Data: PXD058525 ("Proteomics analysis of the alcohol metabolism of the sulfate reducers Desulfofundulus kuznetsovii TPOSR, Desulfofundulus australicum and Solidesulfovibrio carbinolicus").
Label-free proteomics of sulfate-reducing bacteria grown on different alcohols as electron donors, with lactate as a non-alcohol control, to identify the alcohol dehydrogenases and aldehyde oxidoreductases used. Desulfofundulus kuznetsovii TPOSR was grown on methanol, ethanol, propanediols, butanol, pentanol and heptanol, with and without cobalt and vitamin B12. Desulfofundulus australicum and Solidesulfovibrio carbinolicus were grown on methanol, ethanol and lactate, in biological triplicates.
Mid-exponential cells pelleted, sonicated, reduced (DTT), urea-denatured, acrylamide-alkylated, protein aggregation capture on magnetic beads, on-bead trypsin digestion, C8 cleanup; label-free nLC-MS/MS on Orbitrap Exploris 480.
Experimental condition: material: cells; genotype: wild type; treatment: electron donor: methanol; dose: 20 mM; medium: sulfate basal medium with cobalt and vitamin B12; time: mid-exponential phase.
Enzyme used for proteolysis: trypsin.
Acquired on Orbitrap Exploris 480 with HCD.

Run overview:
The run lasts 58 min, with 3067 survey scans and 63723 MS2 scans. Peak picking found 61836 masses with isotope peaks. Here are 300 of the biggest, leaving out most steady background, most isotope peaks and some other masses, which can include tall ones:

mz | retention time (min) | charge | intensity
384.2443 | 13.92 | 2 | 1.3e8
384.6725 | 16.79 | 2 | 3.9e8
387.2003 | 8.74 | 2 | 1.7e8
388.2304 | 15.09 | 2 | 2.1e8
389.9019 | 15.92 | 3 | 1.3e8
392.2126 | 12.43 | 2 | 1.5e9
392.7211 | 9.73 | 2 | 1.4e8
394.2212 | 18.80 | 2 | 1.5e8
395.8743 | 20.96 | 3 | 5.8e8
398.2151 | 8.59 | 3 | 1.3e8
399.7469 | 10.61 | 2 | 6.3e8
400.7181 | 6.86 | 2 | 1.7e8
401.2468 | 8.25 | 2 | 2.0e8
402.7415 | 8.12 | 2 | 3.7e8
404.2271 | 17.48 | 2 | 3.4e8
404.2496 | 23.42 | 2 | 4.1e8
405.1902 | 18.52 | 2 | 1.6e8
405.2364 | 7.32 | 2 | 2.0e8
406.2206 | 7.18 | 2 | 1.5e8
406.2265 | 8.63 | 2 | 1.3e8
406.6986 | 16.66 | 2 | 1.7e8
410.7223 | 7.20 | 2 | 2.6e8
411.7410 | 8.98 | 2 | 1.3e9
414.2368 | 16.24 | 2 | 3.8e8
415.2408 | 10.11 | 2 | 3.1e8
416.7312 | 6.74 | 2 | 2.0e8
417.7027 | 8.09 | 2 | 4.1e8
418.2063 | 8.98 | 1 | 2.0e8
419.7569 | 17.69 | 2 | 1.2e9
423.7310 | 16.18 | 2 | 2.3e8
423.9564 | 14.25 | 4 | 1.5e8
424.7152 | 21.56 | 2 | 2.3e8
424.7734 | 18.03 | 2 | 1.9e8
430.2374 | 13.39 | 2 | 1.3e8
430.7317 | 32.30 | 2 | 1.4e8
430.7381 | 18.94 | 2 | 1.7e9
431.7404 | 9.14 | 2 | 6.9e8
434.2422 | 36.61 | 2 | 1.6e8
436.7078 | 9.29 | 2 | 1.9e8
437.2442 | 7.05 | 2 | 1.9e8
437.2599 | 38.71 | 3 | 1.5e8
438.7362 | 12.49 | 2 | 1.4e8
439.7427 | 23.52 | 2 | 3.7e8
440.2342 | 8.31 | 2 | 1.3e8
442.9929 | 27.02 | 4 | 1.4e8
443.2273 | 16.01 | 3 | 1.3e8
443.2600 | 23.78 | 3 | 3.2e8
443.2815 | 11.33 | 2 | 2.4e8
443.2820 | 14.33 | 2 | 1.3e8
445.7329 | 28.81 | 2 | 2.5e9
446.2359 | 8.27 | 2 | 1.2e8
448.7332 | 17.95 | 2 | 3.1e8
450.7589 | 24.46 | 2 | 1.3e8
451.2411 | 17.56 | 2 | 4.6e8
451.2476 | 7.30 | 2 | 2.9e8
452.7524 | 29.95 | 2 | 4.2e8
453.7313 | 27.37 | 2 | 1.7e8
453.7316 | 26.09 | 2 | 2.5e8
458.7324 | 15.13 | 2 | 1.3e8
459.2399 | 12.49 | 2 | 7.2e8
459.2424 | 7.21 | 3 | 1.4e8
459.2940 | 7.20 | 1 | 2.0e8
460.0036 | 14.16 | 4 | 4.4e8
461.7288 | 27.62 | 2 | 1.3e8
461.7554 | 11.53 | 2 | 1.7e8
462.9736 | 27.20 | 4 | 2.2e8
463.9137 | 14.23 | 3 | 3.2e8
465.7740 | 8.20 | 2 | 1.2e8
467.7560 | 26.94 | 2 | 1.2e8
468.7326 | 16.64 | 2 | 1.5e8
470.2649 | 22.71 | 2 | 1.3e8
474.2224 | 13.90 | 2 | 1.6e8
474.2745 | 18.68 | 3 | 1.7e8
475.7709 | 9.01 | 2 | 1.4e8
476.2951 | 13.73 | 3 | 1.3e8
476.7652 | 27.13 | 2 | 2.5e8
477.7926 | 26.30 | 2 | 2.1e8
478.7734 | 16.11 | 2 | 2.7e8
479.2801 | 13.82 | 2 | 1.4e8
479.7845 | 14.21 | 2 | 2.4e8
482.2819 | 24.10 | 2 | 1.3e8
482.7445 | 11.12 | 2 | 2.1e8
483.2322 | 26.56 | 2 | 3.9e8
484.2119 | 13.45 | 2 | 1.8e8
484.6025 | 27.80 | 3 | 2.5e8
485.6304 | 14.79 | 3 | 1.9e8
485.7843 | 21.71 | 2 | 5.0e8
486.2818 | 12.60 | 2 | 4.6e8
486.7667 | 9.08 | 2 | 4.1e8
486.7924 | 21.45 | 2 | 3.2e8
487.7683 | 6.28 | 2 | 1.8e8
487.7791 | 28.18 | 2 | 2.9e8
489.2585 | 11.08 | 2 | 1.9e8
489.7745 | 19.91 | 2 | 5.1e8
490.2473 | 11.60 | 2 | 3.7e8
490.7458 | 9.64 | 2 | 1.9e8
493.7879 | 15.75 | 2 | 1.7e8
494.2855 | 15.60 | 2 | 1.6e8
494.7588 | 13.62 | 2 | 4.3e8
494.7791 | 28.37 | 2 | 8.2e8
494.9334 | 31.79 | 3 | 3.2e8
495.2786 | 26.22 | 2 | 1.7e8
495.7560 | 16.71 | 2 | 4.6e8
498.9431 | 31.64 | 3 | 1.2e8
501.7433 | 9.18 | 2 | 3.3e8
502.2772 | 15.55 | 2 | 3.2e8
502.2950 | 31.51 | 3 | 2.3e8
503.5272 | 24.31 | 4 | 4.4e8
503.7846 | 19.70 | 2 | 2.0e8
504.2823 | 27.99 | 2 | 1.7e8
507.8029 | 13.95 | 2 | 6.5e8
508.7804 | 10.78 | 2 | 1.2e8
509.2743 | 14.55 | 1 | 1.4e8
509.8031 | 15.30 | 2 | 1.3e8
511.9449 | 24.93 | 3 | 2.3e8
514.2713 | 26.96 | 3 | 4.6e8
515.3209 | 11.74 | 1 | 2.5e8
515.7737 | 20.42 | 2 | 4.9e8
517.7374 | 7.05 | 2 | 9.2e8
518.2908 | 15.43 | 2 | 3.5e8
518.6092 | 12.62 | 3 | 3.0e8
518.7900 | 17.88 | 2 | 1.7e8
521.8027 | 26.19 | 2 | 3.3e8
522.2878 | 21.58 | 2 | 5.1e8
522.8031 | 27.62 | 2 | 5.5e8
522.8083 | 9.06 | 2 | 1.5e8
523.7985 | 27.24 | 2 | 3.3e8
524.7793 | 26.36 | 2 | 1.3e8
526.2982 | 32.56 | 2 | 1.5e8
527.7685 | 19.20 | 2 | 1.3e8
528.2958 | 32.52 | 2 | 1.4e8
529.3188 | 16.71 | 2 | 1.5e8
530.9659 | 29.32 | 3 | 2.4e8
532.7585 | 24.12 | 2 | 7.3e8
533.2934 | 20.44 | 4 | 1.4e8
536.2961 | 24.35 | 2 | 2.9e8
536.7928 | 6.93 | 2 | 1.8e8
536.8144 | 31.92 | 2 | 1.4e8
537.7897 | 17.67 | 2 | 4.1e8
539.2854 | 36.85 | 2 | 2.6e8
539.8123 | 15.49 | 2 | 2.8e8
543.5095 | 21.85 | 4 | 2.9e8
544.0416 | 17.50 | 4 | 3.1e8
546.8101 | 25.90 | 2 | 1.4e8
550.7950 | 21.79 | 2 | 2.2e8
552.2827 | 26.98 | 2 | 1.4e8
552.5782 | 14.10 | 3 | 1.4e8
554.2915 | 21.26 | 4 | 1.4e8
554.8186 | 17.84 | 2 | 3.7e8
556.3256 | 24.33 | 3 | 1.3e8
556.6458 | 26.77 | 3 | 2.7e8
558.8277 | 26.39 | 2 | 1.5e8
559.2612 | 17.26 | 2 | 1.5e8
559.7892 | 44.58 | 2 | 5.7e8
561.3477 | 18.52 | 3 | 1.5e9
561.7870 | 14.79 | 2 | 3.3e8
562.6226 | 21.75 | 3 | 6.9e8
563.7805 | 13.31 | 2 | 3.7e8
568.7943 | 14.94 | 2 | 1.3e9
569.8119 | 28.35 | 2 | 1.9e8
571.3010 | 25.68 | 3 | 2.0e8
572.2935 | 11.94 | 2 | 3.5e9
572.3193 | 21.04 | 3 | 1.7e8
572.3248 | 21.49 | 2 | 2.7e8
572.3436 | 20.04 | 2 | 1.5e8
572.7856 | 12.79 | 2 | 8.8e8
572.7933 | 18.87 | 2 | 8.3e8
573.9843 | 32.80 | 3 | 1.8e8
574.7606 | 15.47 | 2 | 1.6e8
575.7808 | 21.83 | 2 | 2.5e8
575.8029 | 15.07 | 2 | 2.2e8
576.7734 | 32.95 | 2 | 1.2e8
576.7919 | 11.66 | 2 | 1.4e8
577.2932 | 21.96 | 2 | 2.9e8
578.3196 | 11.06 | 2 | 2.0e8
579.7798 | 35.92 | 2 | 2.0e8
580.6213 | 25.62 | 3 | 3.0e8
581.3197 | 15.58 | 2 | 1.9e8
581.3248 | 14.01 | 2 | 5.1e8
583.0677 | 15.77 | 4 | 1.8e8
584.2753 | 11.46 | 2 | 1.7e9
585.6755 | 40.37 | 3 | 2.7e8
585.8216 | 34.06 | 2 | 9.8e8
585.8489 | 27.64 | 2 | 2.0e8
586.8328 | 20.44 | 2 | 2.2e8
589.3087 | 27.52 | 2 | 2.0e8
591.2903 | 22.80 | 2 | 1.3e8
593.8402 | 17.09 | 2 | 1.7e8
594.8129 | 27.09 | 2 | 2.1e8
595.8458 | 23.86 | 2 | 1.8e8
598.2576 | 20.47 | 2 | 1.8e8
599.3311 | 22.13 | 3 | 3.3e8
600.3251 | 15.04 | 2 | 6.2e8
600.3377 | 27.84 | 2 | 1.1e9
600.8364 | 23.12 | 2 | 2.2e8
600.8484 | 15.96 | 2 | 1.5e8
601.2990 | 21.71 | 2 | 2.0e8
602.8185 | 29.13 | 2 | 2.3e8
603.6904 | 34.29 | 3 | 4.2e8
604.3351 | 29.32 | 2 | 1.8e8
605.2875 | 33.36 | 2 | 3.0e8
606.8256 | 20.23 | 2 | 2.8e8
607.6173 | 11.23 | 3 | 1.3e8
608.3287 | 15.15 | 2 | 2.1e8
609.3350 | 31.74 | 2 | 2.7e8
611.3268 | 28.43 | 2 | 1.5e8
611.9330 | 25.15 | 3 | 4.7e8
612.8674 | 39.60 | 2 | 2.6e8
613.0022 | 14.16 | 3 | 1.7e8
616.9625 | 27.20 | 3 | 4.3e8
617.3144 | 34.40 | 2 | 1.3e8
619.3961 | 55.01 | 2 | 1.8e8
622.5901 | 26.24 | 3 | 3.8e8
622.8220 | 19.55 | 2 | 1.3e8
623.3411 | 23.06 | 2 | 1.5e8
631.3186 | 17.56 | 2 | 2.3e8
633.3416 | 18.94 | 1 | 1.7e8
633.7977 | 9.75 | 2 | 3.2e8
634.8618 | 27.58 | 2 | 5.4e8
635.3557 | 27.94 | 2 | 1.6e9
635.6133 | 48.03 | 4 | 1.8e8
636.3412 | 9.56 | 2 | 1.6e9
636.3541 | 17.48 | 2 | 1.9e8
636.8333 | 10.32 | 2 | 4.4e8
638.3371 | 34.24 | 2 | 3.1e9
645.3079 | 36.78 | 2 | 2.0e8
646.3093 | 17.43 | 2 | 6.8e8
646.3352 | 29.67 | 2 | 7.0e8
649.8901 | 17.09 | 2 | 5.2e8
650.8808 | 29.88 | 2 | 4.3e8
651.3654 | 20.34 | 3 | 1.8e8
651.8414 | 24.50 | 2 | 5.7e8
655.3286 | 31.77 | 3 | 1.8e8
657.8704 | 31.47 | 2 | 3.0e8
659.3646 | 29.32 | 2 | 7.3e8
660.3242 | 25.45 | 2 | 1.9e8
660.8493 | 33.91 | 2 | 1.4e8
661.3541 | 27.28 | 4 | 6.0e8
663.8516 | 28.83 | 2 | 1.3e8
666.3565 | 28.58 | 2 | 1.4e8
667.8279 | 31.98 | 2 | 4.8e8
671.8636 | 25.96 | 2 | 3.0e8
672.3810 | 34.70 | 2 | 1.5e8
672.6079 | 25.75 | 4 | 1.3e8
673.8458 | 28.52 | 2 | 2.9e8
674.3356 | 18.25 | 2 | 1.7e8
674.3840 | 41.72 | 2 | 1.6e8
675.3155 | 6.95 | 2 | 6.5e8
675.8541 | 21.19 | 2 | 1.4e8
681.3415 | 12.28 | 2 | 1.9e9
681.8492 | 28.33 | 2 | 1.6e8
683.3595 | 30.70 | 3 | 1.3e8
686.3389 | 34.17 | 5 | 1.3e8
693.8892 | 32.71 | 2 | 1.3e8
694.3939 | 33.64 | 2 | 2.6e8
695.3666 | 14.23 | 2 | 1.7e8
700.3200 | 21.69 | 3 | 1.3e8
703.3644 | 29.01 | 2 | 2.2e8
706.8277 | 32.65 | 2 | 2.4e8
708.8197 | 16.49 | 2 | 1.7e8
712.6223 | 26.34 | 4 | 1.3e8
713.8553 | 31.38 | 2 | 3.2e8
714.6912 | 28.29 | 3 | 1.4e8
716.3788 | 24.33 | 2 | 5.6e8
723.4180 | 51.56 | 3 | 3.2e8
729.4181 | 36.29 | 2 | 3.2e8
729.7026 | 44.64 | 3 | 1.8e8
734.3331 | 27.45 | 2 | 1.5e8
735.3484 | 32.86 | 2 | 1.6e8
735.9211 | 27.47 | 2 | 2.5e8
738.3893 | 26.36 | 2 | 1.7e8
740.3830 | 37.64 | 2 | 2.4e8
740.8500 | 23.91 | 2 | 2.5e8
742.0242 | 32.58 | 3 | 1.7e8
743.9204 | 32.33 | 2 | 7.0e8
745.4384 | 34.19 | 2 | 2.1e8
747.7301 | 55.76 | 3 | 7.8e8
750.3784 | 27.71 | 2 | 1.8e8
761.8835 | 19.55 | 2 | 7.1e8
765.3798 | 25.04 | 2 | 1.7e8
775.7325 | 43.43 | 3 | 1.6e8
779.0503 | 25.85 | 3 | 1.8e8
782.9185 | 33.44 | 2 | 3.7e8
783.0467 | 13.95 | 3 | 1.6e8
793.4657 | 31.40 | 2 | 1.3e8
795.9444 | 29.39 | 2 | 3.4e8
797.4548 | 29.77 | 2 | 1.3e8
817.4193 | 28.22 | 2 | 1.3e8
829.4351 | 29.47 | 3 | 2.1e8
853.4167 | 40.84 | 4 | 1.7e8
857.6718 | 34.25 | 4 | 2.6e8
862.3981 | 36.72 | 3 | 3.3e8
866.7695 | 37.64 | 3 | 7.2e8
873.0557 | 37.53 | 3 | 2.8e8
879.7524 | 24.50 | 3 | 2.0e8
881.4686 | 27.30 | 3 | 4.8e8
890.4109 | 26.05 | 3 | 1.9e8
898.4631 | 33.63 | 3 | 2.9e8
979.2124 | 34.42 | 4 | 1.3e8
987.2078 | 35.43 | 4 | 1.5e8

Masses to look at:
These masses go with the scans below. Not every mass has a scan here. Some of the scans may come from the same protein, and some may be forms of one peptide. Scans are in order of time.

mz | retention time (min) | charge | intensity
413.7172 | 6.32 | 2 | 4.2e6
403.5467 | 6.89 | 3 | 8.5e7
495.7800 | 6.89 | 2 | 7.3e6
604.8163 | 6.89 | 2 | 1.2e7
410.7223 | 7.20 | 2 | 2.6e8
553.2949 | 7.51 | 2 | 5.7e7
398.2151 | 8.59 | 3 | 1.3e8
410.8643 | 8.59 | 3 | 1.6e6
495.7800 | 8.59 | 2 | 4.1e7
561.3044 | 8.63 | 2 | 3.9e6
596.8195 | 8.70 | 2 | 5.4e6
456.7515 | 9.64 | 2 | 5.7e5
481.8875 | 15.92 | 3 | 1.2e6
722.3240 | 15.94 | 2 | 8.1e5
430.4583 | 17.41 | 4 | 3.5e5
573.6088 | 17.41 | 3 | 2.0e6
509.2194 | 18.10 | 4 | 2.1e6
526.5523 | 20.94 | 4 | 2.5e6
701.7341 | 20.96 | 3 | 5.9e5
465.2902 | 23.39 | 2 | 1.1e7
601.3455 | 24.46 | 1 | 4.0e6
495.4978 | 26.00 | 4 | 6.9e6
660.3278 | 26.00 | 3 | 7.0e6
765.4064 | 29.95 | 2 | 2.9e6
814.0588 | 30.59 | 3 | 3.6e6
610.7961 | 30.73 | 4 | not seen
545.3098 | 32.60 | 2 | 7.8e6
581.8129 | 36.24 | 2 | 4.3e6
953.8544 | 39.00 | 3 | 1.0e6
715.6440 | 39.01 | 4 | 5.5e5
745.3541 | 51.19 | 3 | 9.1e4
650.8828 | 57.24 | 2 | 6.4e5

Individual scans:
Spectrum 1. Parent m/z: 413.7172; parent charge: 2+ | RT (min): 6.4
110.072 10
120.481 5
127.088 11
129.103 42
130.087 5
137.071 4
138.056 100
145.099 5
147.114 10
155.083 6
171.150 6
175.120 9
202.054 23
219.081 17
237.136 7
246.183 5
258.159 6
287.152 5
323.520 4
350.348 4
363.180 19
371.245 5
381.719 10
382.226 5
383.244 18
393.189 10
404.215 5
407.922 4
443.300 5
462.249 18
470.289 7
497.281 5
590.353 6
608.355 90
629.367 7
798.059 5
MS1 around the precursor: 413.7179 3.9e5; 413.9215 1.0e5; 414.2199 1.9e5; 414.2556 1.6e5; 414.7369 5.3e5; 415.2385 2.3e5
Best match: AM[+15.9949]PQHVK, medium
Explained peaks: [(110.072, "imm H"), (129.103, "y1-H2O"), (130.087, "y1-NH3"), (147.114, "y1"), (155.083, "b2-CH4SO"), (219.081, "b2"), (246.183, "y2"), (363.180, "internal PQH"), (381.719, "precursor-CH4SO++"), (383.244, "y3"), (462.249, "internal PQHV"), (608.355, "y5")]

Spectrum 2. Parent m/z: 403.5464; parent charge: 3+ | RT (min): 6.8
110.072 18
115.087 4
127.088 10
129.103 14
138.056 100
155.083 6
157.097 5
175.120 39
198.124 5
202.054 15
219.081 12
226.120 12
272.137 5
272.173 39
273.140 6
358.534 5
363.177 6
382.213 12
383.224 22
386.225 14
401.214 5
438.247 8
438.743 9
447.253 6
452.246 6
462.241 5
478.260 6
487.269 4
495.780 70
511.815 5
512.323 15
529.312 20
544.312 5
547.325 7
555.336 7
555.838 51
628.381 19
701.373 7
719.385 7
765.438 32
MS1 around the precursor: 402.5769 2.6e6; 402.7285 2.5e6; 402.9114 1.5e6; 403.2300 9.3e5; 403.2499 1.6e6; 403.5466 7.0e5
Best match: AM[+15.9949]PQHVKEPR, high
Explained peaks: [(110.072, "imm H"), (155.083, "b2-CH4SO"), (175.120, "y1"), (198.124, "internal PQ-CO"), (219.081, "b2"), (226.120, "internal PQ"), (272.173, "y2"), (363.177, "internal PQH"), (382.213, "precursor-CH4SO+++"), (383.224, "y6++"), (401.214, "y3"), (438.247, "y7-H2O++"), (438.743, "y7-NH3++"), (447.253, "y7++"), (487.269, "y8-NH3++"), (495.780, "y8++"), (529.312, "y4"), (628.381, "y5"), (719.385, "internal PQHVKE"), (765.438, "y6")]

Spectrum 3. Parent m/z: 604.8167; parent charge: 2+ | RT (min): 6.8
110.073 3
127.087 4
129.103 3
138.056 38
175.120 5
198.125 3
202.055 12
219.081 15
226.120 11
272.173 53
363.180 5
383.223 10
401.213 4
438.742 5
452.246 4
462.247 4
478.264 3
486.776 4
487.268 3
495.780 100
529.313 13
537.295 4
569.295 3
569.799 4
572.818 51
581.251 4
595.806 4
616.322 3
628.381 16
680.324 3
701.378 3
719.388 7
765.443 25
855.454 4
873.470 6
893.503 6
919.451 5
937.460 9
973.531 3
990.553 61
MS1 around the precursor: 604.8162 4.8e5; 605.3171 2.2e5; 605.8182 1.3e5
Same neutral mass as scan 2, at another charge and at about the same time. Recurring here: that scan's y1, y2, y3, y4, y5, y6, y6++ and y8++.
Best match: AM[+15.9949]PQHVKEPR, high
Explained peaks: [(110.073, "imm H"), (175.120, "y1"), (198.125, "internal PQ-CO"), (219.081, "b2"), (226.120, "internal PQ"), (272.173, "y2"), (363.180, "internal PQH"), (383.223, "y6++"), (401.213, "y3"), (438.742, "y7-NH3++"), (462.247, "internal PQHV"), (486.776, "y8-H2O++"), (487.268, "y8-NH3++"), (495.780, "y8++"), (529.313, "y4"), (537.295, "y9-CH4SO++"), (569.295, "y9++"), (572.818, "precursor-CH4SO++"), (581.251, "b5"), (595.806, "precursor-H2O++"), (616.322, "b6-CH4SO"), (628.381, "y5"), (680.324, "b6"), (719.388, "internal PQHVKE"), (765.443, "y6"), (893.503, "y7"), (919.451, "b8-H2O"), (937.460, "b8"), (973.531, "y8-NH3"), (990.553, "y8")]

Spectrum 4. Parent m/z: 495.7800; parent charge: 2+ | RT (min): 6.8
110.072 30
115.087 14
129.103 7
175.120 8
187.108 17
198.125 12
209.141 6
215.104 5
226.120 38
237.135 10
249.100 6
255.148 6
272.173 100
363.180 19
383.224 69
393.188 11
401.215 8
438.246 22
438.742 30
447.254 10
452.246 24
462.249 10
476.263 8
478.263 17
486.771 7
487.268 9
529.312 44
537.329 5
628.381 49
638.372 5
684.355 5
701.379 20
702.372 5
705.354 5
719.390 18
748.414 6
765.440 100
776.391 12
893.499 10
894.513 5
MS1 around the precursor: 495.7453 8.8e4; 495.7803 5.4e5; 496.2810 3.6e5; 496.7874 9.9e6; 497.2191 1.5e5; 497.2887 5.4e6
Against scan 2, this peptide measures about 218.07 Da lighter. The two peak together, so the shorter may have broken off the longer in the ion source. Shared peaks include that scan's y1, y2, y3, y4, y5, y6, y6++ and y7++.
Best match: PQHVKEPR, high
Explained peaks: [(110.072, "imm H"), (175.120, "y1"), (198.125, "a2"), (209.141, "internal HV-CO"), (226.120, "b2"), (237.135, "internal HV"), (255.148, "y2-NH3"), (272.173, "y2"), (363.180, "b3"), (383.224, "y6++"), (401.215, "y3"), (438.246, "y7-H2O++"), (438.742, "y7-NH3++"), (447.254, "y7++"), (462.249, "b4"), (486.771, "precursor-H2O++"), (487.268, "precursor-NH3++"), (529.312, "y4"), (628.381, "y5"), (701.379, "b6-H2O"), (719.390, "b6"), (748.414, "y6-NH3"), (765.440, "y6"), (893.499, "y7")]

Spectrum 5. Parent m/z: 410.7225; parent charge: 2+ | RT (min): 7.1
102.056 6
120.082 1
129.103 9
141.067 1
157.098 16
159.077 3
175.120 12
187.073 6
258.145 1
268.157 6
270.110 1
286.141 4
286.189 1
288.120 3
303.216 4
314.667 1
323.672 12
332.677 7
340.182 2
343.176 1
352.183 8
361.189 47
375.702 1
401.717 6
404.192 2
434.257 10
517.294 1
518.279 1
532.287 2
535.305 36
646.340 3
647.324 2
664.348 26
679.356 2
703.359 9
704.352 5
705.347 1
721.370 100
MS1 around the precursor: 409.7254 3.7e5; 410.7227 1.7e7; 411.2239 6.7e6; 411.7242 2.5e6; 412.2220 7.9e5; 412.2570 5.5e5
Best match: VGETMKR, high
Explained peaks: [(102.056, "imm E"), (129.103, "a2"), (157.098, "b2"), (159.077, "internal GE-CO"), (175.120, "y1"), (187.073, "internal GE"), (258.145, "a3"), (268.157, "y4++"), (270.110, "internal GET-H2O"), (286.141, "b3"), (286.189, "y2-NH3"), (288.120, "internal GET"), (303.216, "y2"), (323.672, "y5-H2O++"), (332.677, "y5++"), (352.183, "y6-H2O++"), (361.189, "y6++"), (401.717, "precursor-H2O++"), (434.257, "y3"), (517.294, "y4-H2O"), (518.279, "y4-NH3"), (535.305, "y4"), (646.340, "y5-H2O"), (647.324, "y5-NH3"), (664.348, "y5"), (703.359, "y6-H2O"), (721.370, "y6")]

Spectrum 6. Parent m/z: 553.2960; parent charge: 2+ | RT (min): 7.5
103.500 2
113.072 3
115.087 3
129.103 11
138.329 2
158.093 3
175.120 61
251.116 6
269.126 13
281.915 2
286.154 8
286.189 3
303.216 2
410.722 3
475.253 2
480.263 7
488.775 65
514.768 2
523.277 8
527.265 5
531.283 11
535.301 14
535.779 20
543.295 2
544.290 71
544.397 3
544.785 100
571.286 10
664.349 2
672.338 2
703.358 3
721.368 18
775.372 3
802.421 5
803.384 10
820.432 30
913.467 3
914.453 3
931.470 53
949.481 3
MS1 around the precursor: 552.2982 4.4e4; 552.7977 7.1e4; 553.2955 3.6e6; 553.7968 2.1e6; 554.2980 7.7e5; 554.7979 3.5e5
Compared with scan 5, the neutral mass is about 285.15 Da heavier. Recurring here: scan 5's y1, y2, y4, y5 and y6. Shifted by that mass, divided by the ion's charge: that scan's b3 to 571.286 (b5 here), y4++ to 410.722 (y7++ here).
Best match: ERVGETMKR, high
Explained peaks: [(158.093, "y1-NH3"), (175.120, "y1"), (269.126, "b2-NH3"), (286.154, "b2"), (286.189, "y2-NH3"), (303.216, "y2"), (410.722, "y7++"), (480.263, "y8-NH3++"), (488.775, "y8++"), (535.301, "y4"), (543.295, "a5"), (544.290, "precursor-H2O++"), (544.785, "precursor-NH3++"), (571.286, "b5"), (664.349, "y5"), (672.338, "b6"), (703.358, "y6-H2O"), (721.368, "y6"), (802.421, "y7-H2O"), (803.384, "b7"), (820.432, "y7"), (913.467, "b8-H2O"), (914.453, "b8-NH3"), (931.470, "b8")]

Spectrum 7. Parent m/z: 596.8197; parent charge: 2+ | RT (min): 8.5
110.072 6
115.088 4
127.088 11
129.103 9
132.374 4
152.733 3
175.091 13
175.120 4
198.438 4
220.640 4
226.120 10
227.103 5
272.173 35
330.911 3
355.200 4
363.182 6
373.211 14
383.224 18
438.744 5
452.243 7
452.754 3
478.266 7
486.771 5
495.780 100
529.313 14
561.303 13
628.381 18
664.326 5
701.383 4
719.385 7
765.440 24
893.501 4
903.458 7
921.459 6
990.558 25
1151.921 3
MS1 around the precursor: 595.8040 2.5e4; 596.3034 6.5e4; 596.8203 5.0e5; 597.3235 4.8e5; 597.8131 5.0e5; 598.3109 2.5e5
Relative to scan 2, the neutral mass is about 15.99 Da lighter. Shared peaks include that scan's y1, y2, y4, y5, y6, y6++ and y8++.
Best match: AMPQHVKEPR, high
Explained peaks: [(110.072, "imm H"), (175.091, "a2"), (175.120, "y1"), (226.120, "internal PQ"), (227.103, "internal EP"), (272.173, "y2"), (355.200, "internal KEP"), (363.182, "internal PQH"), (383.224, "y6++"), (438.744, "y7-NH3++"), (486.771, "y8-H2O++"), (495.780, "y8++"), (529.313, "y4"), (561.303, "y9++"), (628.381, "y5"), (664.326, "b6"), (719.385, "internal PQHVKE"), (765.440, "y6"), (893.501, "y7"), (903.458, "b8-H2O"), (921.459, "b8"), (990.558, "y8")]

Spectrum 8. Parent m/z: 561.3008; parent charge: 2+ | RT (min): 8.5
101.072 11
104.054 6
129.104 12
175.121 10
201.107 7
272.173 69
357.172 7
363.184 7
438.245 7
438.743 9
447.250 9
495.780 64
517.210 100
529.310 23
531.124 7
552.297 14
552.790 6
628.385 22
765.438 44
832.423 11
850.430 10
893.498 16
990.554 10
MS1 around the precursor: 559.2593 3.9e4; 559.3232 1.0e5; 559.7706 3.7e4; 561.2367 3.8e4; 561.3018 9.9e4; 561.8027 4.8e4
Relative to scan 7, the neutral mass is about 71.04 Da lighter. The peaks in common include that scan's y1, y2, y4, y5, y6, y7, y8 and y8++. Shifted by that mass: scan 7's b8 to 850.430 (b7 here).
Best match: MPQHVKEPR, high
Explained peaks: [(101.072, "imm Q"), (104.054, "imm M"), (175.121, "y1"), (201.107, "a2"), (272.173, "y2"), (438.245, "y7-H2O++"), (438.743, "y7-NH3++"), (447.250, "y7++"), (495.780, "y8++"), (529.310, "y4"), (552.297, "precursor-H2O++"), (552.790, "precursor-NH3++"), (628.385, "y5"), (765.438, "y6"), (832.423, "b7-H2O"), (850.430, "b7"), (893.498, "y7"), (990.554, "y8")]

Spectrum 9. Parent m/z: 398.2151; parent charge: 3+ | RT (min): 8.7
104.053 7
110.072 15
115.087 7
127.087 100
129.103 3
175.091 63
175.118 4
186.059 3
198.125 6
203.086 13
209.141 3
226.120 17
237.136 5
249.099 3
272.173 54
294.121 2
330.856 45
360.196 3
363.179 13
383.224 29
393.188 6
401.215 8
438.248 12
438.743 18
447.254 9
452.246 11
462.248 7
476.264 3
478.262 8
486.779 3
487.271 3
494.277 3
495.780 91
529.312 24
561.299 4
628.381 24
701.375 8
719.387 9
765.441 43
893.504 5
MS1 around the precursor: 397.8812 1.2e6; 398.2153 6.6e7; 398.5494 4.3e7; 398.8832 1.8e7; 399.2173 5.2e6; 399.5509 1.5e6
The same neutral mass as scan 7, in a different charge state and at about the same time. Recurring here: scan 7's y2, y4, y5, y6, y6++, y7, y8++ and y9++.
Best match: AMPQHVKEPR, high
Explained peaks: [(104.053, "imm M"), (110.072, "imm H"), (175.091, "a2"), (175.118, "y1"), (198.125, "internal PQ-CO"), (203.086, "b2"), (209.141, "internal HV-CO"), (226.120, "internal PQ"), (237.136, "internal HV"), (272.173, "y2"), (330.856, "y8+++"), (363.179, "internal PQH"), (383.224, "y6++"), (401.215, "y3"), (438.248, "y7-H2O++"), (438.743, "y7-NH3++"), (447.254, "y7++"), (462.248, "internal PQHV"), (486.779, "y8-H2O++"), (487.271, "y8-NH3++"), (494.277, "internal HVKE"), (495.780, "y8++"), (529.312, "y4"), (561.299, "y9++"), (628.381, "y5"), (719.387, "internal PQHVKE"), (765.441, "y6"), (893.504, "y7")]

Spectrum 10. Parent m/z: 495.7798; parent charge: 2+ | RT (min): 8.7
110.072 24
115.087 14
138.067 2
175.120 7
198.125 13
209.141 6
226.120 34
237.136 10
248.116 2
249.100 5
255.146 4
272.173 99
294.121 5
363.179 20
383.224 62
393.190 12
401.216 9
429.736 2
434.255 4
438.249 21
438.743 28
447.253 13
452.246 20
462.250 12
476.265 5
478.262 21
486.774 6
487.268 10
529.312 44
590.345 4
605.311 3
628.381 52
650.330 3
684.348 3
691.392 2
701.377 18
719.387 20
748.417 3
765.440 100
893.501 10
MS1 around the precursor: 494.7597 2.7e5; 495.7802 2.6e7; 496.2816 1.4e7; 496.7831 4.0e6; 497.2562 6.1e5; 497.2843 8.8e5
The same precursor as scan 4, but 2 min later. The peaks in common include scan 4's y2, y3, y4, y5, y6, y6++, y7 and y7++.
Best match: PQHVKEPR, high
Explained peaks: [(110.072, "imm H"), (175.120, "y1"), (198.125, "a2"), (209.141, "internal HV-CO"), (226.120, "b2"), (237.136, "internal HV"), (255.146, "y2-NH3"), (272.173, "y2"), (363.179, "b3"), (383.224, "y6++"), (401.216, "y3"), (434.255, "a4"), (438.249, "y7-H2O++"), (438.743, "y7-NH3++"), (447.253, "y7++"), (462.250, "b4"), (486.774, "precursor-H2O++"), (487.268, "precursor-NH3++"), (529.312, "y4"), (590.345, "b5"), (628.381, "y5"), (691.392, "a6"), (701.377, "b6-H2O"), (719.387, "b6"), (748.417, "y6-NH3"), (765.440, "y6"), (893.501, "y7")]

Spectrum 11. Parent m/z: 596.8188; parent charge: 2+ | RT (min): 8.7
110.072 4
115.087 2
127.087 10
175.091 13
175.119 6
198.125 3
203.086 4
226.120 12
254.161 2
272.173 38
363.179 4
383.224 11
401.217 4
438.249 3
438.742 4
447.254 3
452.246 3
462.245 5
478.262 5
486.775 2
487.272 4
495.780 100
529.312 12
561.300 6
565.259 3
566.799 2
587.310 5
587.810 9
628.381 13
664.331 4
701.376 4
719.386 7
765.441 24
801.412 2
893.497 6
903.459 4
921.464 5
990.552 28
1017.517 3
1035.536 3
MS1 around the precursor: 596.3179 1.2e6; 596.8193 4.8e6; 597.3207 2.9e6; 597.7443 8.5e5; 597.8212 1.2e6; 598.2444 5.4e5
Same neutral mass as scan 9, in a different charge state and at about the same time. Shared peaks include that scan's y4, y5, y6, y6++, y7, y7++, y8++ and y9++.
Best match: AMPQHVKEPR, high
Explained peaks: [(110.072, "imm H"), (175.091, "a2"), (175.119, "y1"), (198.125, "internal PQ-CO"), (203.086, "b2"), (226.120, "internal PQ"), (254.161, "y2-H2O"), (272.173, "y2"), (363.179, "internal PQH"), (383.224, "y6++"), (401.217, "y3"), (438.249, "y7-H2O++"), (438.742, "y7-NH3++"), (447.254, "y7++"), (462.245, "internal PQHV"), (486.775, "y8-H2O++"), (495.780, "y8++"), (529.312, "y4"), (561.300, "y9++"), (565.259, "b5"), (587.810, "precursor-H2O++"), (628.381, "y5"), (664.331, "b6"), (719.386, "internal PQHVKE"), (765.441, "y6"), (893.497, "y7"), (903.459, "b8-H2O"), (921.464, "b8"), (990.552, "y8")]

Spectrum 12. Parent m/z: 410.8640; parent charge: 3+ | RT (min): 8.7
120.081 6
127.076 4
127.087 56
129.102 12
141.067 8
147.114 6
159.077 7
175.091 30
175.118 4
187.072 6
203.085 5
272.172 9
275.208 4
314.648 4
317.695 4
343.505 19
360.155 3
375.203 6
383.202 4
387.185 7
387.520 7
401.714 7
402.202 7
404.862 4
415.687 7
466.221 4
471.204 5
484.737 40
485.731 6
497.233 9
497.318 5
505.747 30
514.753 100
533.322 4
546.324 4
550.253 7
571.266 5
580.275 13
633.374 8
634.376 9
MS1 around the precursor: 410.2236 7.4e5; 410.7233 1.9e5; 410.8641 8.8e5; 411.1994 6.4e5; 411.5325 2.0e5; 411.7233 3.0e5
Compared with scan 7, this peptide measures about 37.95 Da heavier. Recurring here: that scan's y1 and y2. Moved by the same mass, divided by the ion's charge: scan 7's y6++ to 402.202, y8++ to 514.753, y9++ to 580.275.
Best match: AMPQHVKEPR plus a calcium ion in place of two protons (+37.947 Da), site not determined, fairly high
Explained peaks: [(175.091, "a2"), (175.118, "y1"), (203.085, "b2"), (272.172, "y2"), (343.505, "y8+++"), (387.185, "y9+++"), (387.520, "y9+++ isotope"), (402.202, "y6++"), (404.862, "precursor-H2O+++"), (466.221, "y7++"), (471.204, "b8-H2O++"), (505.747, "y8-H2O++"), (514.753, "y8++"), (571.266, "y9-H2O++"), (580.275, "y9++")]

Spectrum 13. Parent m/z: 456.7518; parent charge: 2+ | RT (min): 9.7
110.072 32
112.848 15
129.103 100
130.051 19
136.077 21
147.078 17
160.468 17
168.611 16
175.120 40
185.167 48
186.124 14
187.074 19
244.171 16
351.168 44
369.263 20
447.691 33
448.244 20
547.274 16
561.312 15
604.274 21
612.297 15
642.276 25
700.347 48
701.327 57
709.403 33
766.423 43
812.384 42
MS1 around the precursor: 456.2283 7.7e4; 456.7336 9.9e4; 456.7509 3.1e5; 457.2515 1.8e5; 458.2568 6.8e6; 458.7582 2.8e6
Best match: LVRPAGDGQ, fairly high
Explained peaks: [(130.051, "y1-NH3"), (147.078, "y1"), (185.167, "a2"), (187.074, "y2-NH3"), (369.263, "b3"), (448.244, "precursor-NH3++"), (700.347, "y7"), (709.403, "b7"), (766.423, "b8")]

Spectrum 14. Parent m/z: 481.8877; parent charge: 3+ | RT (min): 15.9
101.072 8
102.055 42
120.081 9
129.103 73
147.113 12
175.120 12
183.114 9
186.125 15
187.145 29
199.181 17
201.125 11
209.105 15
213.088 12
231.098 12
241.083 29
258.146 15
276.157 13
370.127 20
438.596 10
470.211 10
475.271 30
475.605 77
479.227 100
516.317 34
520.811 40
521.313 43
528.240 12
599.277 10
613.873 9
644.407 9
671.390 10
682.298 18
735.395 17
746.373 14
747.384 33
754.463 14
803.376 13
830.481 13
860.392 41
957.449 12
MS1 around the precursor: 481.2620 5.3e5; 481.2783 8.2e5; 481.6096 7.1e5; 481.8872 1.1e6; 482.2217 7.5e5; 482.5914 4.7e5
Best match: EEEVPGGFAHDEK, high
Explained peaks: [(102.055, "a1"), (120.081, "imm F"), (129.103, "y1-H2O"), (147.113, "y1"), (231.098, "a2"), (241.083, "b2-H2O"), (258.146, "y2-H2O"), (276.157, "y2"), (370.127, "b3-H2O"), (479.227, "y9++"), (528.240, "y4"), (599.277, "y5"), (803.376, "y7"), (860.392, "y8"), (957.449, "y9")]

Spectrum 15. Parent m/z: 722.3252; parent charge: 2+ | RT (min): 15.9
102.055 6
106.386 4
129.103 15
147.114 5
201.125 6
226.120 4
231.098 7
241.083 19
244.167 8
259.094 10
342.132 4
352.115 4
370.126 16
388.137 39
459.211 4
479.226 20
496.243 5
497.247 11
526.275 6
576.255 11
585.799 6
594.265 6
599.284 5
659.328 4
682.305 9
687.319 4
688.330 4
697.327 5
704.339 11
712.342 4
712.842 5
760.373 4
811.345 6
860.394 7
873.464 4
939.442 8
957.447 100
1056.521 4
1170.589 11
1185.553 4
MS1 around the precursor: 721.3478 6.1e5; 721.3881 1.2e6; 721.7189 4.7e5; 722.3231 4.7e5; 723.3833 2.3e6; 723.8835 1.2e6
The same neutral mass as scan 14, at another charge and at about the same time. Shared peaks include scan 14's y1, y5, y8, y9 and y9++.
Best match: EEEVPGGFAHDEK, high
Explained peaks: [(102.055, "a1"), (129.103, "y1-H2O"), (147.114, "y1"), (231.098, "a2"), (241.083, "b2-H2O"), (259.094, "b2"), (370.126, "b3-H2O"), (388.137, "b3"), (479.226, "y9++"), (599.284, "y5"), (860.394, "y8"), (939.442, "y9-H2O"), (957.447, "y9"), (1056.521, "y10"), (1185.553, "y11")]

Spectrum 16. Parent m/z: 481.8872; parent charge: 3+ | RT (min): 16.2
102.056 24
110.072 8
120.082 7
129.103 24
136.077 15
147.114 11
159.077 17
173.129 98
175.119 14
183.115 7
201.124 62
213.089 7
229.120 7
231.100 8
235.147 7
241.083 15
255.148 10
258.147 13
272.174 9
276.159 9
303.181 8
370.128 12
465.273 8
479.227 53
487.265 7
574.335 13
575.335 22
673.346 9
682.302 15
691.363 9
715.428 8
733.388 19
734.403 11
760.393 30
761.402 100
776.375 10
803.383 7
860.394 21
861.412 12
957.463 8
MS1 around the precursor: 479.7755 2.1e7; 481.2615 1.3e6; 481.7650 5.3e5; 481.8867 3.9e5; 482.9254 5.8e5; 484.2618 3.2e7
Same precursor as scan 14 and at about the same time. Recurring here: scan 14's y1, y2, y7, y8, y9 and y9++.
Best match: EEEVPGGFAHDEK, fairly high
Explained peaks: [(102.056, "a1"), (110.072, "imm H"), (120.082, "imm F"), (129.103, "y1-H2O"), (147.114, "y1"), (231.100, "a2"), (241.083, "b2-H2O"), (258.147, "y2-H2O"), (276.159, "y2"), (370.128, "b3-H2O"), (479.227, "y9++"), (803.383, "y7"), (860.394, "y8"), (957.463, "y9")]

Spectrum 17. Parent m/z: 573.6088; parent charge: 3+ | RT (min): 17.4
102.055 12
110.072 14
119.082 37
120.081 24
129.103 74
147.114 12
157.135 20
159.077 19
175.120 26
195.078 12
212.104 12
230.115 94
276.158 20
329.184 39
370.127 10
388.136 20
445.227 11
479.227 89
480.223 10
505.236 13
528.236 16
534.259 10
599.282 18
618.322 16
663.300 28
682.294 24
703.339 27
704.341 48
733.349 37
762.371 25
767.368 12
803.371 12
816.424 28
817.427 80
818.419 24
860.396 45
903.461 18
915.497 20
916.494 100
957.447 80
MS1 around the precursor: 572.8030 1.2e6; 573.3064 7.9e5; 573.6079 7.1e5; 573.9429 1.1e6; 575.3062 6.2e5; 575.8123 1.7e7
Relative to scan 14, this peptide measures about 275.16 Da heavier. Shared peaks include scan 14's y1, y2, y5, y7, y8, y9 and y9++.
Best match: FKEEEVPGGFAHDEK, high
Explained peaks: [(102.055, "imm E"), (110.072, "imm H"), (120.081, "imm F"), (129.103, "y1-H2O"), (147.114, "y1"), (212.104, "internal PGG"), (276.158, "y2"), (370.127, "internal EEE-H2O"), (388.136, "internal EEE"), (479.227, "y9++"), (534.259, "b4"), (599.282, "y5"), (663.300, "b5"), (762.371, "b6"), (803.371, "y7"), (860.396, "y8"), (957.447, "y9")]

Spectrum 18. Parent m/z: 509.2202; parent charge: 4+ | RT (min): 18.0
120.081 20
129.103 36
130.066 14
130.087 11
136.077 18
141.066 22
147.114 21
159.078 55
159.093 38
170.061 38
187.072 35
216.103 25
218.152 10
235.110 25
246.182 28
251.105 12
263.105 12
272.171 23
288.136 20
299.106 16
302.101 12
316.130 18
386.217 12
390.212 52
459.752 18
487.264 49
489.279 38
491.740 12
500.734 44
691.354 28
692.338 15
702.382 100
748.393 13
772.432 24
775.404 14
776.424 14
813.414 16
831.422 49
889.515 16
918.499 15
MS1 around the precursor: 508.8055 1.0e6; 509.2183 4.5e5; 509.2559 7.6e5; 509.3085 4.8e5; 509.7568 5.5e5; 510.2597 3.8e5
Best match: unidentified

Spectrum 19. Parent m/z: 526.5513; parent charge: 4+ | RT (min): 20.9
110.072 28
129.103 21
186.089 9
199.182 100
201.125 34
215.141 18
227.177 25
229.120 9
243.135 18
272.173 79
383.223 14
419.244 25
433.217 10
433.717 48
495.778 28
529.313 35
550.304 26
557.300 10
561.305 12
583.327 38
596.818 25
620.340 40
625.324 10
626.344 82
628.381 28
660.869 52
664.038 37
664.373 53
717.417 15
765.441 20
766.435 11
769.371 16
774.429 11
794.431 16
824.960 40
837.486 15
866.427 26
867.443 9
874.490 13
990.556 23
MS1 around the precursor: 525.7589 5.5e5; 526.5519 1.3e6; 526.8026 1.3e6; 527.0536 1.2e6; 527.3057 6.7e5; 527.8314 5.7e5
Relative to scan 7, the neutral mass is about 910.55 Da heavier. The peaks in common include scan 7's y2, y4, y5, y6, y6++, y8, y8++ and y9++.
Best match: LLEVTNIKAMPQHVKEPR, high
Explained peaks: [(110.072, "imm H"), (199.182, "a2"), (201.125, "internal VT"), (215.141, "internal LE-CO"), (227.177, "b2"), (229.120, "internal EV"), (243.135, "internal LE"), (272.173, "y2"), (383.223, "y6++"), (495.778, "y8++"), (529.313, "y4"), (550.304, "y14+++"), (561.305, "y9++"), (583.327, "y15+++"), (596.818, "y10++"), (626.344, "y16+++"), (628.381, "y5"), (660.869, "y11++"), (664.038, "y17+++"), (664.373, "y17+++ isotope"), (717.417, "y12++"), (765.441, "y6"), (766.435, "b7-NH3"), (774.429, "y13++"), (824.960, "y14++"), (874.490, "y15++"), (990.556, "y8")]

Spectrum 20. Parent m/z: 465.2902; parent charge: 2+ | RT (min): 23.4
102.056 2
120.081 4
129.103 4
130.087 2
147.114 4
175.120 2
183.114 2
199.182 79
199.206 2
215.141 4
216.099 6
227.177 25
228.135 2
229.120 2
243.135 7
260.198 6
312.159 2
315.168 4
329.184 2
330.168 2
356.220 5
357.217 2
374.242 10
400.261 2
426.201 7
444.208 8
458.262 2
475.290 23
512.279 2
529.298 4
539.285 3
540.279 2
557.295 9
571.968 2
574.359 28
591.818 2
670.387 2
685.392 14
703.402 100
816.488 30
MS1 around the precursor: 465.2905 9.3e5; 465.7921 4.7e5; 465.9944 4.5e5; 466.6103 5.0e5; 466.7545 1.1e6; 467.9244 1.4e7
Best match: LLEVTNIK, high
Explained peaks: [(102.056, "imm E"), (129.103, "y1-H2O"), (130.087, "y1-NH3"), (147.114, "y1"), (199.182, "a2"), (215.141, "internal LE-CO"), (216.099, "internal TN"), (227.177, "b2"), (228.135, "internal NI"), (229.120, "internal EV"), (243.135, "internal LE"), (260.198, "y2"), (312.159, "internal EVT-H2O"), (315.168, "internal VTN"), (329.184, "internal TNI"), (330.168, "internal EVT"), (356.220, "b3"), (357.217, "y3-NH3"), (374.242, "y3"), (444.208, "internal EVTN"), (458.262, "y4-NH3"), (475.290, "y4"), (574.359, "y5"), (670.387, "b6"), (685.392, "y6-H2O"), (703.402, "y6"), (816.488, "y7")]

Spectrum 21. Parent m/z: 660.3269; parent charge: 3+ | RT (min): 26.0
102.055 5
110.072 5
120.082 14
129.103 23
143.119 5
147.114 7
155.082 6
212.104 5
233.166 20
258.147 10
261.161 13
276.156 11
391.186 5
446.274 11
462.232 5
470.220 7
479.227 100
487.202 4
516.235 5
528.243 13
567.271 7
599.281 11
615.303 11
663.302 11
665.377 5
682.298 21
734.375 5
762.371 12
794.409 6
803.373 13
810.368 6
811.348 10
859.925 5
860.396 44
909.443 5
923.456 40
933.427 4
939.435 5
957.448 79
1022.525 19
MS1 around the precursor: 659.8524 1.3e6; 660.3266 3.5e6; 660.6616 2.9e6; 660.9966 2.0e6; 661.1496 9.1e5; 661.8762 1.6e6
Against scan 17, this peptide measures about 260.15 Da heavier. Recurring here: that scan's y1, y2, y5, y7, y8, y9 and y9++. Moved by the same mass: that scan's b4 to 794.409 (b6 here), b5 to 923.456 (b7 here), b6 to 1022.525 (b8 here).
Best match: IFFKEEEVPGGFAHDEK, high
Explained peaks: [(102.055, "imm E"), (110.072, "imm H"), (120.082, "imm F"), (129.103, "y1-H2O"), (147.114, "y1"), (155.082, "internal PG"), (212.104, "internal PGG"), (233.166, "a2"), (258.147, "y2-H2O"), (261.161, "b2"), (276.156, "y2"), (391.186, "y3"), (462.232, "b7++"), (470.220, "y9-H2O++"), (479.227, "y9++"), (487.202, "internal EEEV"), (516.235, "internal KEEE"), (528.243, "y4"), (567.271, "internal PGGFAH"), (599.281, "y5"), (794.409, "b6"), (803.373, "y7"), (860.396, "y8"), (923.456, "b7"), (939.435, "y9-H2O"), (957.448, "y9"), (1022.525, "b8")]

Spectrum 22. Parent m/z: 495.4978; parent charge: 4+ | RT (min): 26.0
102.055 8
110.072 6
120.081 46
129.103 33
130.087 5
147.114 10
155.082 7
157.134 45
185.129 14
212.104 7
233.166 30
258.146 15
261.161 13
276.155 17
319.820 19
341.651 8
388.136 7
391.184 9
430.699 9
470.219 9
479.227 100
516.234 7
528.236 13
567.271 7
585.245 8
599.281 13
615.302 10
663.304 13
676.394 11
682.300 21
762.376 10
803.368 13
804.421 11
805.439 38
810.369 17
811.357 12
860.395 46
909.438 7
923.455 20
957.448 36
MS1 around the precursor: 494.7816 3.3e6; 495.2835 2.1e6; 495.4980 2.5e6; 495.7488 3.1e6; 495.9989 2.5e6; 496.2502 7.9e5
The same neutral mass as scan 21, in a different charge state and at about the same time. The peaks in common include scan 21's y1, y2, y3, y5, y7, y8, y9 and y9++.
Best match: IFFKEEEVPGGFAHDEK, high
Explained peaks: [(102.055, "imm E"), (110.072, "imm H"), (120.081, "imm F"), (129.103, "y1-H2O"), (130.087, "y1-NH3"), (147.114, "y1"), (155.082, "internal PG"), (212.104, "internal PGG"), (233.166, "a2"), (258.146, "y2-H2O"), (261.161, "b2"), (276.155, "y2"), (319.820, "y9+++"), (388.136, "internal EEE"), (391.184, "y3"), (430.699, "y8++"), (470.219, "y9-H2O++"), (479.227, "y9++"), (516.234, "internal KEEE"), (567.271, "internal PGGFAH"), (599.281, "y5"), (803.368, "y7"), (860.395, "y8"), (923.455, "b7"), (957.448, "y9")]

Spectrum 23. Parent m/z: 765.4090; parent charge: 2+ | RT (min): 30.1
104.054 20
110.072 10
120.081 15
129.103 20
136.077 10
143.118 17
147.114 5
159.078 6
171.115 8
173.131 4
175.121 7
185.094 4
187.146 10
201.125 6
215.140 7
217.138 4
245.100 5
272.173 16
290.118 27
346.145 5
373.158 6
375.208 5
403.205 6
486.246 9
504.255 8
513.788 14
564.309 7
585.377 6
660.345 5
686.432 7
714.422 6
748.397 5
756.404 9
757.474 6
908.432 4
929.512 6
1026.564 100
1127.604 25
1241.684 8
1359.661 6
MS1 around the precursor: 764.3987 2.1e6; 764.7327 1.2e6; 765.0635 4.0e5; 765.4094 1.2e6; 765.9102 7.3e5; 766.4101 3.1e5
Best match: TGMLTPSQESLIPR, high
Explained peaks: [(104.054, "imm M"), (159.078, "b2"), (173.131, "internal SL-CO"), (175.121, "y1"), (185.094, "internal PS"), (187.146, "internal LT-CO"), (201.125, "internal SL"), (215.140, "internal LT"), (272.173, "y2"), (290.118, "b3"), (375.208, "a4"), (403.205, "b4"), (486.246, "b5-H2O"), (504.255, "b5"), (513.788, "y9++"), (564.309, "y10++"), (585.377, "y5"), (714.422, "y6"), (756.404, "precursor-H2O++"), (929.512, "y8"), (1026.564, "y9"), (1127.604, "y10")]

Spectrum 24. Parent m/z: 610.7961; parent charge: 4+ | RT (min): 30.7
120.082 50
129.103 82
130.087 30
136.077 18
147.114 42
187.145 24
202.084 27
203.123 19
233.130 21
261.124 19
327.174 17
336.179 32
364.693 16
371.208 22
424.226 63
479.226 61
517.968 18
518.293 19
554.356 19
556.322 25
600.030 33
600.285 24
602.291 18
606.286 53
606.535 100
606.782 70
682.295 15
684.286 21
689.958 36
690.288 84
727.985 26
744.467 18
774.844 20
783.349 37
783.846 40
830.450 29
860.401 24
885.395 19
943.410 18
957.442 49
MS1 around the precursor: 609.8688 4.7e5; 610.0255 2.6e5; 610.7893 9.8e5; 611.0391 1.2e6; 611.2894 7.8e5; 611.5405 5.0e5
Compared with scan 22, the neutral mass is about 461.19 Da heavier. The peaks in common include that scan's y1, y8, y9 and y9++.
Best match: SNPYIFFKEEEVPGGFAHDEK, low
Explained peaks: [(120.082, "imm F"), (129.103, "y1-H2O"), (130.087, "y1-NH3"), (136.077, "imm Y"), (147.114, "y1"), (202.084, "b2"), (424.226, "internal YIF"), (479.226, "y9++"), (606.286, "precursor-H2O++++"), (606.535, "precursor-NH3++++"), (606.782, "precursor-NH3++++ isotope"), (860.401, "y8"), (957.442, "y9")]

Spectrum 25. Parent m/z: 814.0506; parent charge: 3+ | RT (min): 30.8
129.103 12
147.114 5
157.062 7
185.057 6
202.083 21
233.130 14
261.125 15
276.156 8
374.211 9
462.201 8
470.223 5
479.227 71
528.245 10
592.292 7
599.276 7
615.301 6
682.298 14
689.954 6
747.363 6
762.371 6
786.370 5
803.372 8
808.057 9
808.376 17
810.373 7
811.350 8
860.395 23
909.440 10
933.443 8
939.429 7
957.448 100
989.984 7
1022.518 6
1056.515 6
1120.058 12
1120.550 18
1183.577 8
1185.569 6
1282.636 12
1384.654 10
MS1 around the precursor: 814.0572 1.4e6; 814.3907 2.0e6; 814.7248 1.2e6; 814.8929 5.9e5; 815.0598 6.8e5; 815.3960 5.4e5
Against scan 22, the neutral mass is about 461.17 Da heavier. Recurring here: that scan's y1, y2, y5, y7, y8, y9 and y9++.
Best match: SNPYIFFKEEEVPGGFAHDEK, fairly high
Explained peaks: [(129.103, "y1-H2O"), (147.114, "y1"), (185.057, "b2-NH3"), (202.083, "b2"), (233.130, "internal PY-CO"), (261.125, "internal PY"), (276.156, "y2"), (374.211, "internal PYI"), (462.201, "b4"), (470.223, "y9-H2O++"), (479.227, "y9++"), (528.245, "y4"), (599.276, "y5"), (786.370, "y14++"), (803.372, "y7"), (808.057, "precursor-H2O+++"), (808.376, "precursor-NH3+++"), (860.395, "y8"), (933.443, "y16++"), (939.429, "y9-H2O"), (957.448, "y9"), (989.984, "y17++"), (1056.515, "y10"), (1185.569, "y11"), (1384.654, "b11")]

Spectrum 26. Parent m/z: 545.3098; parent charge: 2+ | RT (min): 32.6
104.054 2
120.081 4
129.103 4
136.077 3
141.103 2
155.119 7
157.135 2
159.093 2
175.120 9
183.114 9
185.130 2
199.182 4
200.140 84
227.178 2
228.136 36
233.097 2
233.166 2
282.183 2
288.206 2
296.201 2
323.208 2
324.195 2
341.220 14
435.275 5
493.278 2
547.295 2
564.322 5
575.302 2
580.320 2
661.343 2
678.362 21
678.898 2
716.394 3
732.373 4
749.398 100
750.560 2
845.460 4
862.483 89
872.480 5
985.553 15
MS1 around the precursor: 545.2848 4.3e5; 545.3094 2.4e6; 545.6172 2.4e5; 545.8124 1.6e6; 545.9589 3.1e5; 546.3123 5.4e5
Best match: NLIANEFLR, high
Explained peaks: [(120.081, "imm F"), (157.135, "internal IA-CO"), (175.120, "y1"), (185.130, "internal IA"), (199.182, "internal LI-CO"), (200.140, "a2"), (227.178, "internal LI"), (228.136, "b2"), (288.206, "y2"), (323.208, "b3-H2O"), (324.195, "b3-NH3"), (341.220, "b3"), (435.275, "y3"), (547.295, "y4-NH3"), (564.322, "y4"), (678.362, "y5"), (732.373, "y6-NH3"), (749.398, "y6"), (845.460, "y7-NH3"), (862.483, "y7")]

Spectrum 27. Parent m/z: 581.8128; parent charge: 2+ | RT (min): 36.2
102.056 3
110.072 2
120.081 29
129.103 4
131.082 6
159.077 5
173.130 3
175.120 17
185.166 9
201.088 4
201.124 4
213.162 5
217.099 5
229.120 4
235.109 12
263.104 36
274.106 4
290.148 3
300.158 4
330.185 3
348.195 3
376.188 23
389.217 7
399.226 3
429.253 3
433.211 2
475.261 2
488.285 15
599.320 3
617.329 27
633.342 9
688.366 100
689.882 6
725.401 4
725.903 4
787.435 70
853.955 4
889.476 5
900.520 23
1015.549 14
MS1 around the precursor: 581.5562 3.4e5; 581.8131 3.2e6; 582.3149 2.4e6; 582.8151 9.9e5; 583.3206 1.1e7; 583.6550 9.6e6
Best match: FDIVAEVVDR, high
Explained peaks: [(102.056, "imm E"), (120.081, "imm F"), (175.120, "y1"), (185.166, "internal IV-CO"), (201.088, "internal AE"), (201.124, "internal DI-CO"), (213.162, "internal IV"), (229.120, "internal DI"), (235.109, "a2"), (263.104, "b2"), (290.148, "y2"), (300.158, "internal VAE"), (348.195, "a3"), (376.188, "b3"), (389.217, "y3"), (399.226, "internal DIVA"), (475.261, "b4"), (488.285, "y4"), (599.320, "y5-H2O"), (617.329, "y5"), (688.366, "y6"), (787.435, "y7"), (900.520, "y8"), (1015.549, "y9")]

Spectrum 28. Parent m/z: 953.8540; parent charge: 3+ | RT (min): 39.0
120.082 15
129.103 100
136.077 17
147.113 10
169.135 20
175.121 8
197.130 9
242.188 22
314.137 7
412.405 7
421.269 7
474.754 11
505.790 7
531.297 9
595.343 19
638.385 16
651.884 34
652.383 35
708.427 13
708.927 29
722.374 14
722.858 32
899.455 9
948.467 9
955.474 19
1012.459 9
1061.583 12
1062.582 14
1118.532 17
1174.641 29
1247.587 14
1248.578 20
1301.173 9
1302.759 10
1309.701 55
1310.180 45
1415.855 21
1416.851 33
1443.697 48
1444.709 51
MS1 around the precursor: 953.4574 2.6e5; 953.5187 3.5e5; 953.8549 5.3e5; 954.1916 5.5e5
Best match: LKPGGRPEPVTGLLPVEYGATGFMMIK picked at isotope +1, fairly high
Explained peaks: [(120.082, "imm F"), (129.103, "y1-H2O"), (136.077, "imm Y"), (147.113, "y1"), (242.188, "b2"), (595.343, "b12++"), (651.884, "b13++"), (652.383, "b13++ isotope"), (708.427, "b14++"), (708.927, "b14++ isotope"), (955.474, "y9"), (1118.532, "y10"), (1247.587, "y11"), (1302.759, "b13"), (1415.855, "b14"), (1416.851, "b14 isotope"), (1443.697, "y13"), (1444.709, "y13 isotope")]

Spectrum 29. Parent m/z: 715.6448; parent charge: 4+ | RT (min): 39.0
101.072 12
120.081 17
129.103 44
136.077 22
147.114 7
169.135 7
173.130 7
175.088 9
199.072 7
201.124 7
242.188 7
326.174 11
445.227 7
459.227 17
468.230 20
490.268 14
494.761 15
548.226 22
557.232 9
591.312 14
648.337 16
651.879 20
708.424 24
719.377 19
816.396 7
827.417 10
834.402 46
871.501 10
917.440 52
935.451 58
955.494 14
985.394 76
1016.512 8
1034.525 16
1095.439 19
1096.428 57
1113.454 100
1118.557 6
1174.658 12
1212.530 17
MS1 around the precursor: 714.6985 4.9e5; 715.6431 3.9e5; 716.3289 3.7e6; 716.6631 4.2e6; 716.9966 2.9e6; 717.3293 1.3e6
Best match: LKPGGRPEPVTGLLPVEYGATGFMMIK picked at isotope +1, low
Explained peaks: [(120.081, "imm F"), (129.103, "y1-H2O"), (136.077, "imm Y"), (147.114, "y1"), (242.188, "b2"), (651.879, "b13++"), (708.424, "b14++"), (827.417, "y7"), (955.494, "y18-NH3++"), (1118.557, "y10")]

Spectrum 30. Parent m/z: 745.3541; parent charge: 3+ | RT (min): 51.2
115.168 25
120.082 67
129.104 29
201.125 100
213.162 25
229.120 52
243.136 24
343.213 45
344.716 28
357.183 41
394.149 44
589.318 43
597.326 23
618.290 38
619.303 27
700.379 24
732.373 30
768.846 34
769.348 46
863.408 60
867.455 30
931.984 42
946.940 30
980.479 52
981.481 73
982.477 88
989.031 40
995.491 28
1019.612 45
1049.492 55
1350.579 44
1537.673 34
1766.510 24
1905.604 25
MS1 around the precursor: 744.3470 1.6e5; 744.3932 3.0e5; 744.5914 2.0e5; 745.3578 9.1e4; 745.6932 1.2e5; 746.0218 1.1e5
Best match: EVIENIWDWWMEEGKNR, high
Explained peaks: [(201.125, "a2"), (229.120, "b2"), (618.290, "y9++"), (732.373, "y6"), (768.846, "y11++"), (769.348, "y11++ isotope"), (863.408, "y7"), (946.940, "y14++"), (981.481, "b8-H2O"), (982.477, "b8-NH3"), (1049.492, "y8"), (1350.579, "y10")]

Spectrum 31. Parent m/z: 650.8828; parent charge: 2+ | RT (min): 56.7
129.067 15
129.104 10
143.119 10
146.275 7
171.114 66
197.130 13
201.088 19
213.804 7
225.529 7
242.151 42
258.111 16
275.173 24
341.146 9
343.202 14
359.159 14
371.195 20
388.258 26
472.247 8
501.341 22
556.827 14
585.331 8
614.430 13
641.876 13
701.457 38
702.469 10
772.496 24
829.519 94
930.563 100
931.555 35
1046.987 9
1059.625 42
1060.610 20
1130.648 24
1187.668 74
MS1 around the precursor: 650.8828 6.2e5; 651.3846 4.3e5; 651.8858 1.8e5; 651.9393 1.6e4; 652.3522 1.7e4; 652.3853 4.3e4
Best match: IGAETGASILLGAK, high
Explained peaks: [(129.067, "internal GA"), (129.104, "y1-H2O"), (143.119, "a2"), (171.114, "b2"), (201.088, "internal AE"), (242.151, "b3"), (258.111, "internal GAE"), (275.173, "y3"), (343.202, "a4"), (359.159, "internal GAET"), (371.195, "b4"), (388.258, "y4"), (472.247, "b5"), (501.341, "y5"), (556.827, "y12-H2O++"), (585.331, "y13-H2O++"), (614.430, "y6"), (641.876, "precursor-H2O++"), (701.457, "y7"), (772.496, "y8"), (829.519, "y9"), (930.563, "y10"), (1130.648, "y12"), (1187.668, "y13")]

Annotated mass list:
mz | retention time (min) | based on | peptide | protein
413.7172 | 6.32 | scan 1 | AM[+15.9949]PQHVK (uncertain) | dsrA, if the peptide is right
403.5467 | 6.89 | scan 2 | AM[+15.9949]PQHVKEPR | dsrA
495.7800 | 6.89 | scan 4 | PQHVKEPR | dsrA
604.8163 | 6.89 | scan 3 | AM[+15.9949]PQHVKEPR | dsrA
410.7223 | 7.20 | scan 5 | VGETMKR | dsrA
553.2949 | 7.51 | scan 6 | ERVGETMKR | dsrA
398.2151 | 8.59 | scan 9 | AMPQHVKEPR | dsrA
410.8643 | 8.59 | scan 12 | AMPQHVKEPR, carrying a calcium ion in place of two protons (+37.947 Da) at an undetermined site | dsrA
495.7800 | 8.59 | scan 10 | PQHVKEPR | dsrA
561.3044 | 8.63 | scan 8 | MPQHVKEPR | dsrA
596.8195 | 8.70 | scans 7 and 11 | AMPQHVKEPR | dsrA
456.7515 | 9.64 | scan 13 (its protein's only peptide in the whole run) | LVRPAGDGQ | Multidrug-efflux transporter (A0A4P6HNK3) (rests on one peptide)
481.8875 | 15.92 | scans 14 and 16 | EEEVPGGFAHDEK | dsrA
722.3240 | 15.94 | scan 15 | EEEVPGGFAHDEK | dsrA
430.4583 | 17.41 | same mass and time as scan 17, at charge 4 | FKEEEVPGGFAHDEK | dsrA
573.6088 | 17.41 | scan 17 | FKEEEVPGGFAHDEK | dsrA
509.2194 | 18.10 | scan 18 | unlabelled | -
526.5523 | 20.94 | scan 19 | LLEVTNIKAMPQHVKEPR | dsrA
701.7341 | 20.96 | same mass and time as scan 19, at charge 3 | LLEVTNIKAMPQHVKEPR | dsrA
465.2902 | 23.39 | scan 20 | LLEVTNIK | dsrA
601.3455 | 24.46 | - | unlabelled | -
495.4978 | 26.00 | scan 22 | IFFKEEEVPGGFAHDEK | dsrA
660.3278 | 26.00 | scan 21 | IFFKEEEVPGGFAHDEK | dsrA
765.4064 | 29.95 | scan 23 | TGMLTPSQESLIPR | Uncharacterized protein (A0A4P6HYC7)
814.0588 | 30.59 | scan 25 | SNPYIFFKEEEVPGGFAHDEK | dsrA
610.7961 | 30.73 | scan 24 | SNPYIFFKEEEVPGGFAHDEK (uncertain) | dsrA, if the peptide is right
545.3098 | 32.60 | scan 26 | NLIANEFLR | Uncharacterized protein (A0A4P6HYC7)
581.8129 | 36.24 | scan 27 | FDIVAEVVDR | dsrA
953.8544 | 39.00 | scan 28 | LKPGGRPEPVTGLLPVEYGATGFMMIK picked at isotope +1 | Uncharacterized protein (A0A4P6HYC7)
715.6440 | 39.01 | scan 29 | LKPGGRPEPVTGLLPVEYGATGFMMIK picked at isotope +1 (uncertain) | Uncharacterized protein (A0A4P6HYC7), if the peptide is right
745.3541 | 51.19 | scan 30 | EVIENIWDWWMEEGKNR | dsrA
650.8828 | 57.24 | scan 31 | IGAETGASILLGAK | dsrA

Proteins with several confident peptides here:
- Scans 2, 3, 4, 5, 6, 7, 8, 9, 10, 11, 12, 14, 15, 16, 17, 19, 20, 21, 22, 25, 27, 30 and 31: 14 peptides of Dissimilatory-type sulfite reductase subunit alpha (dsrA, A0A4P6I528, Solidesulfovibrio carbinolicus). These scans cover residues 274-283, 319-332, 360-385 and 391-429 of its 437 residues. Scans 1 and 24 may belong here too.
- Scans 23, 26 and 28: 3 peptides of Uncharacterized protein (C3Y92_03350, A0A4P6HYC7, Solidesulfovibrio carbinolicus). These scans cover residues 42-55, 58-66 and 135-161 of its 255 residues. Scan 29 may belong here too.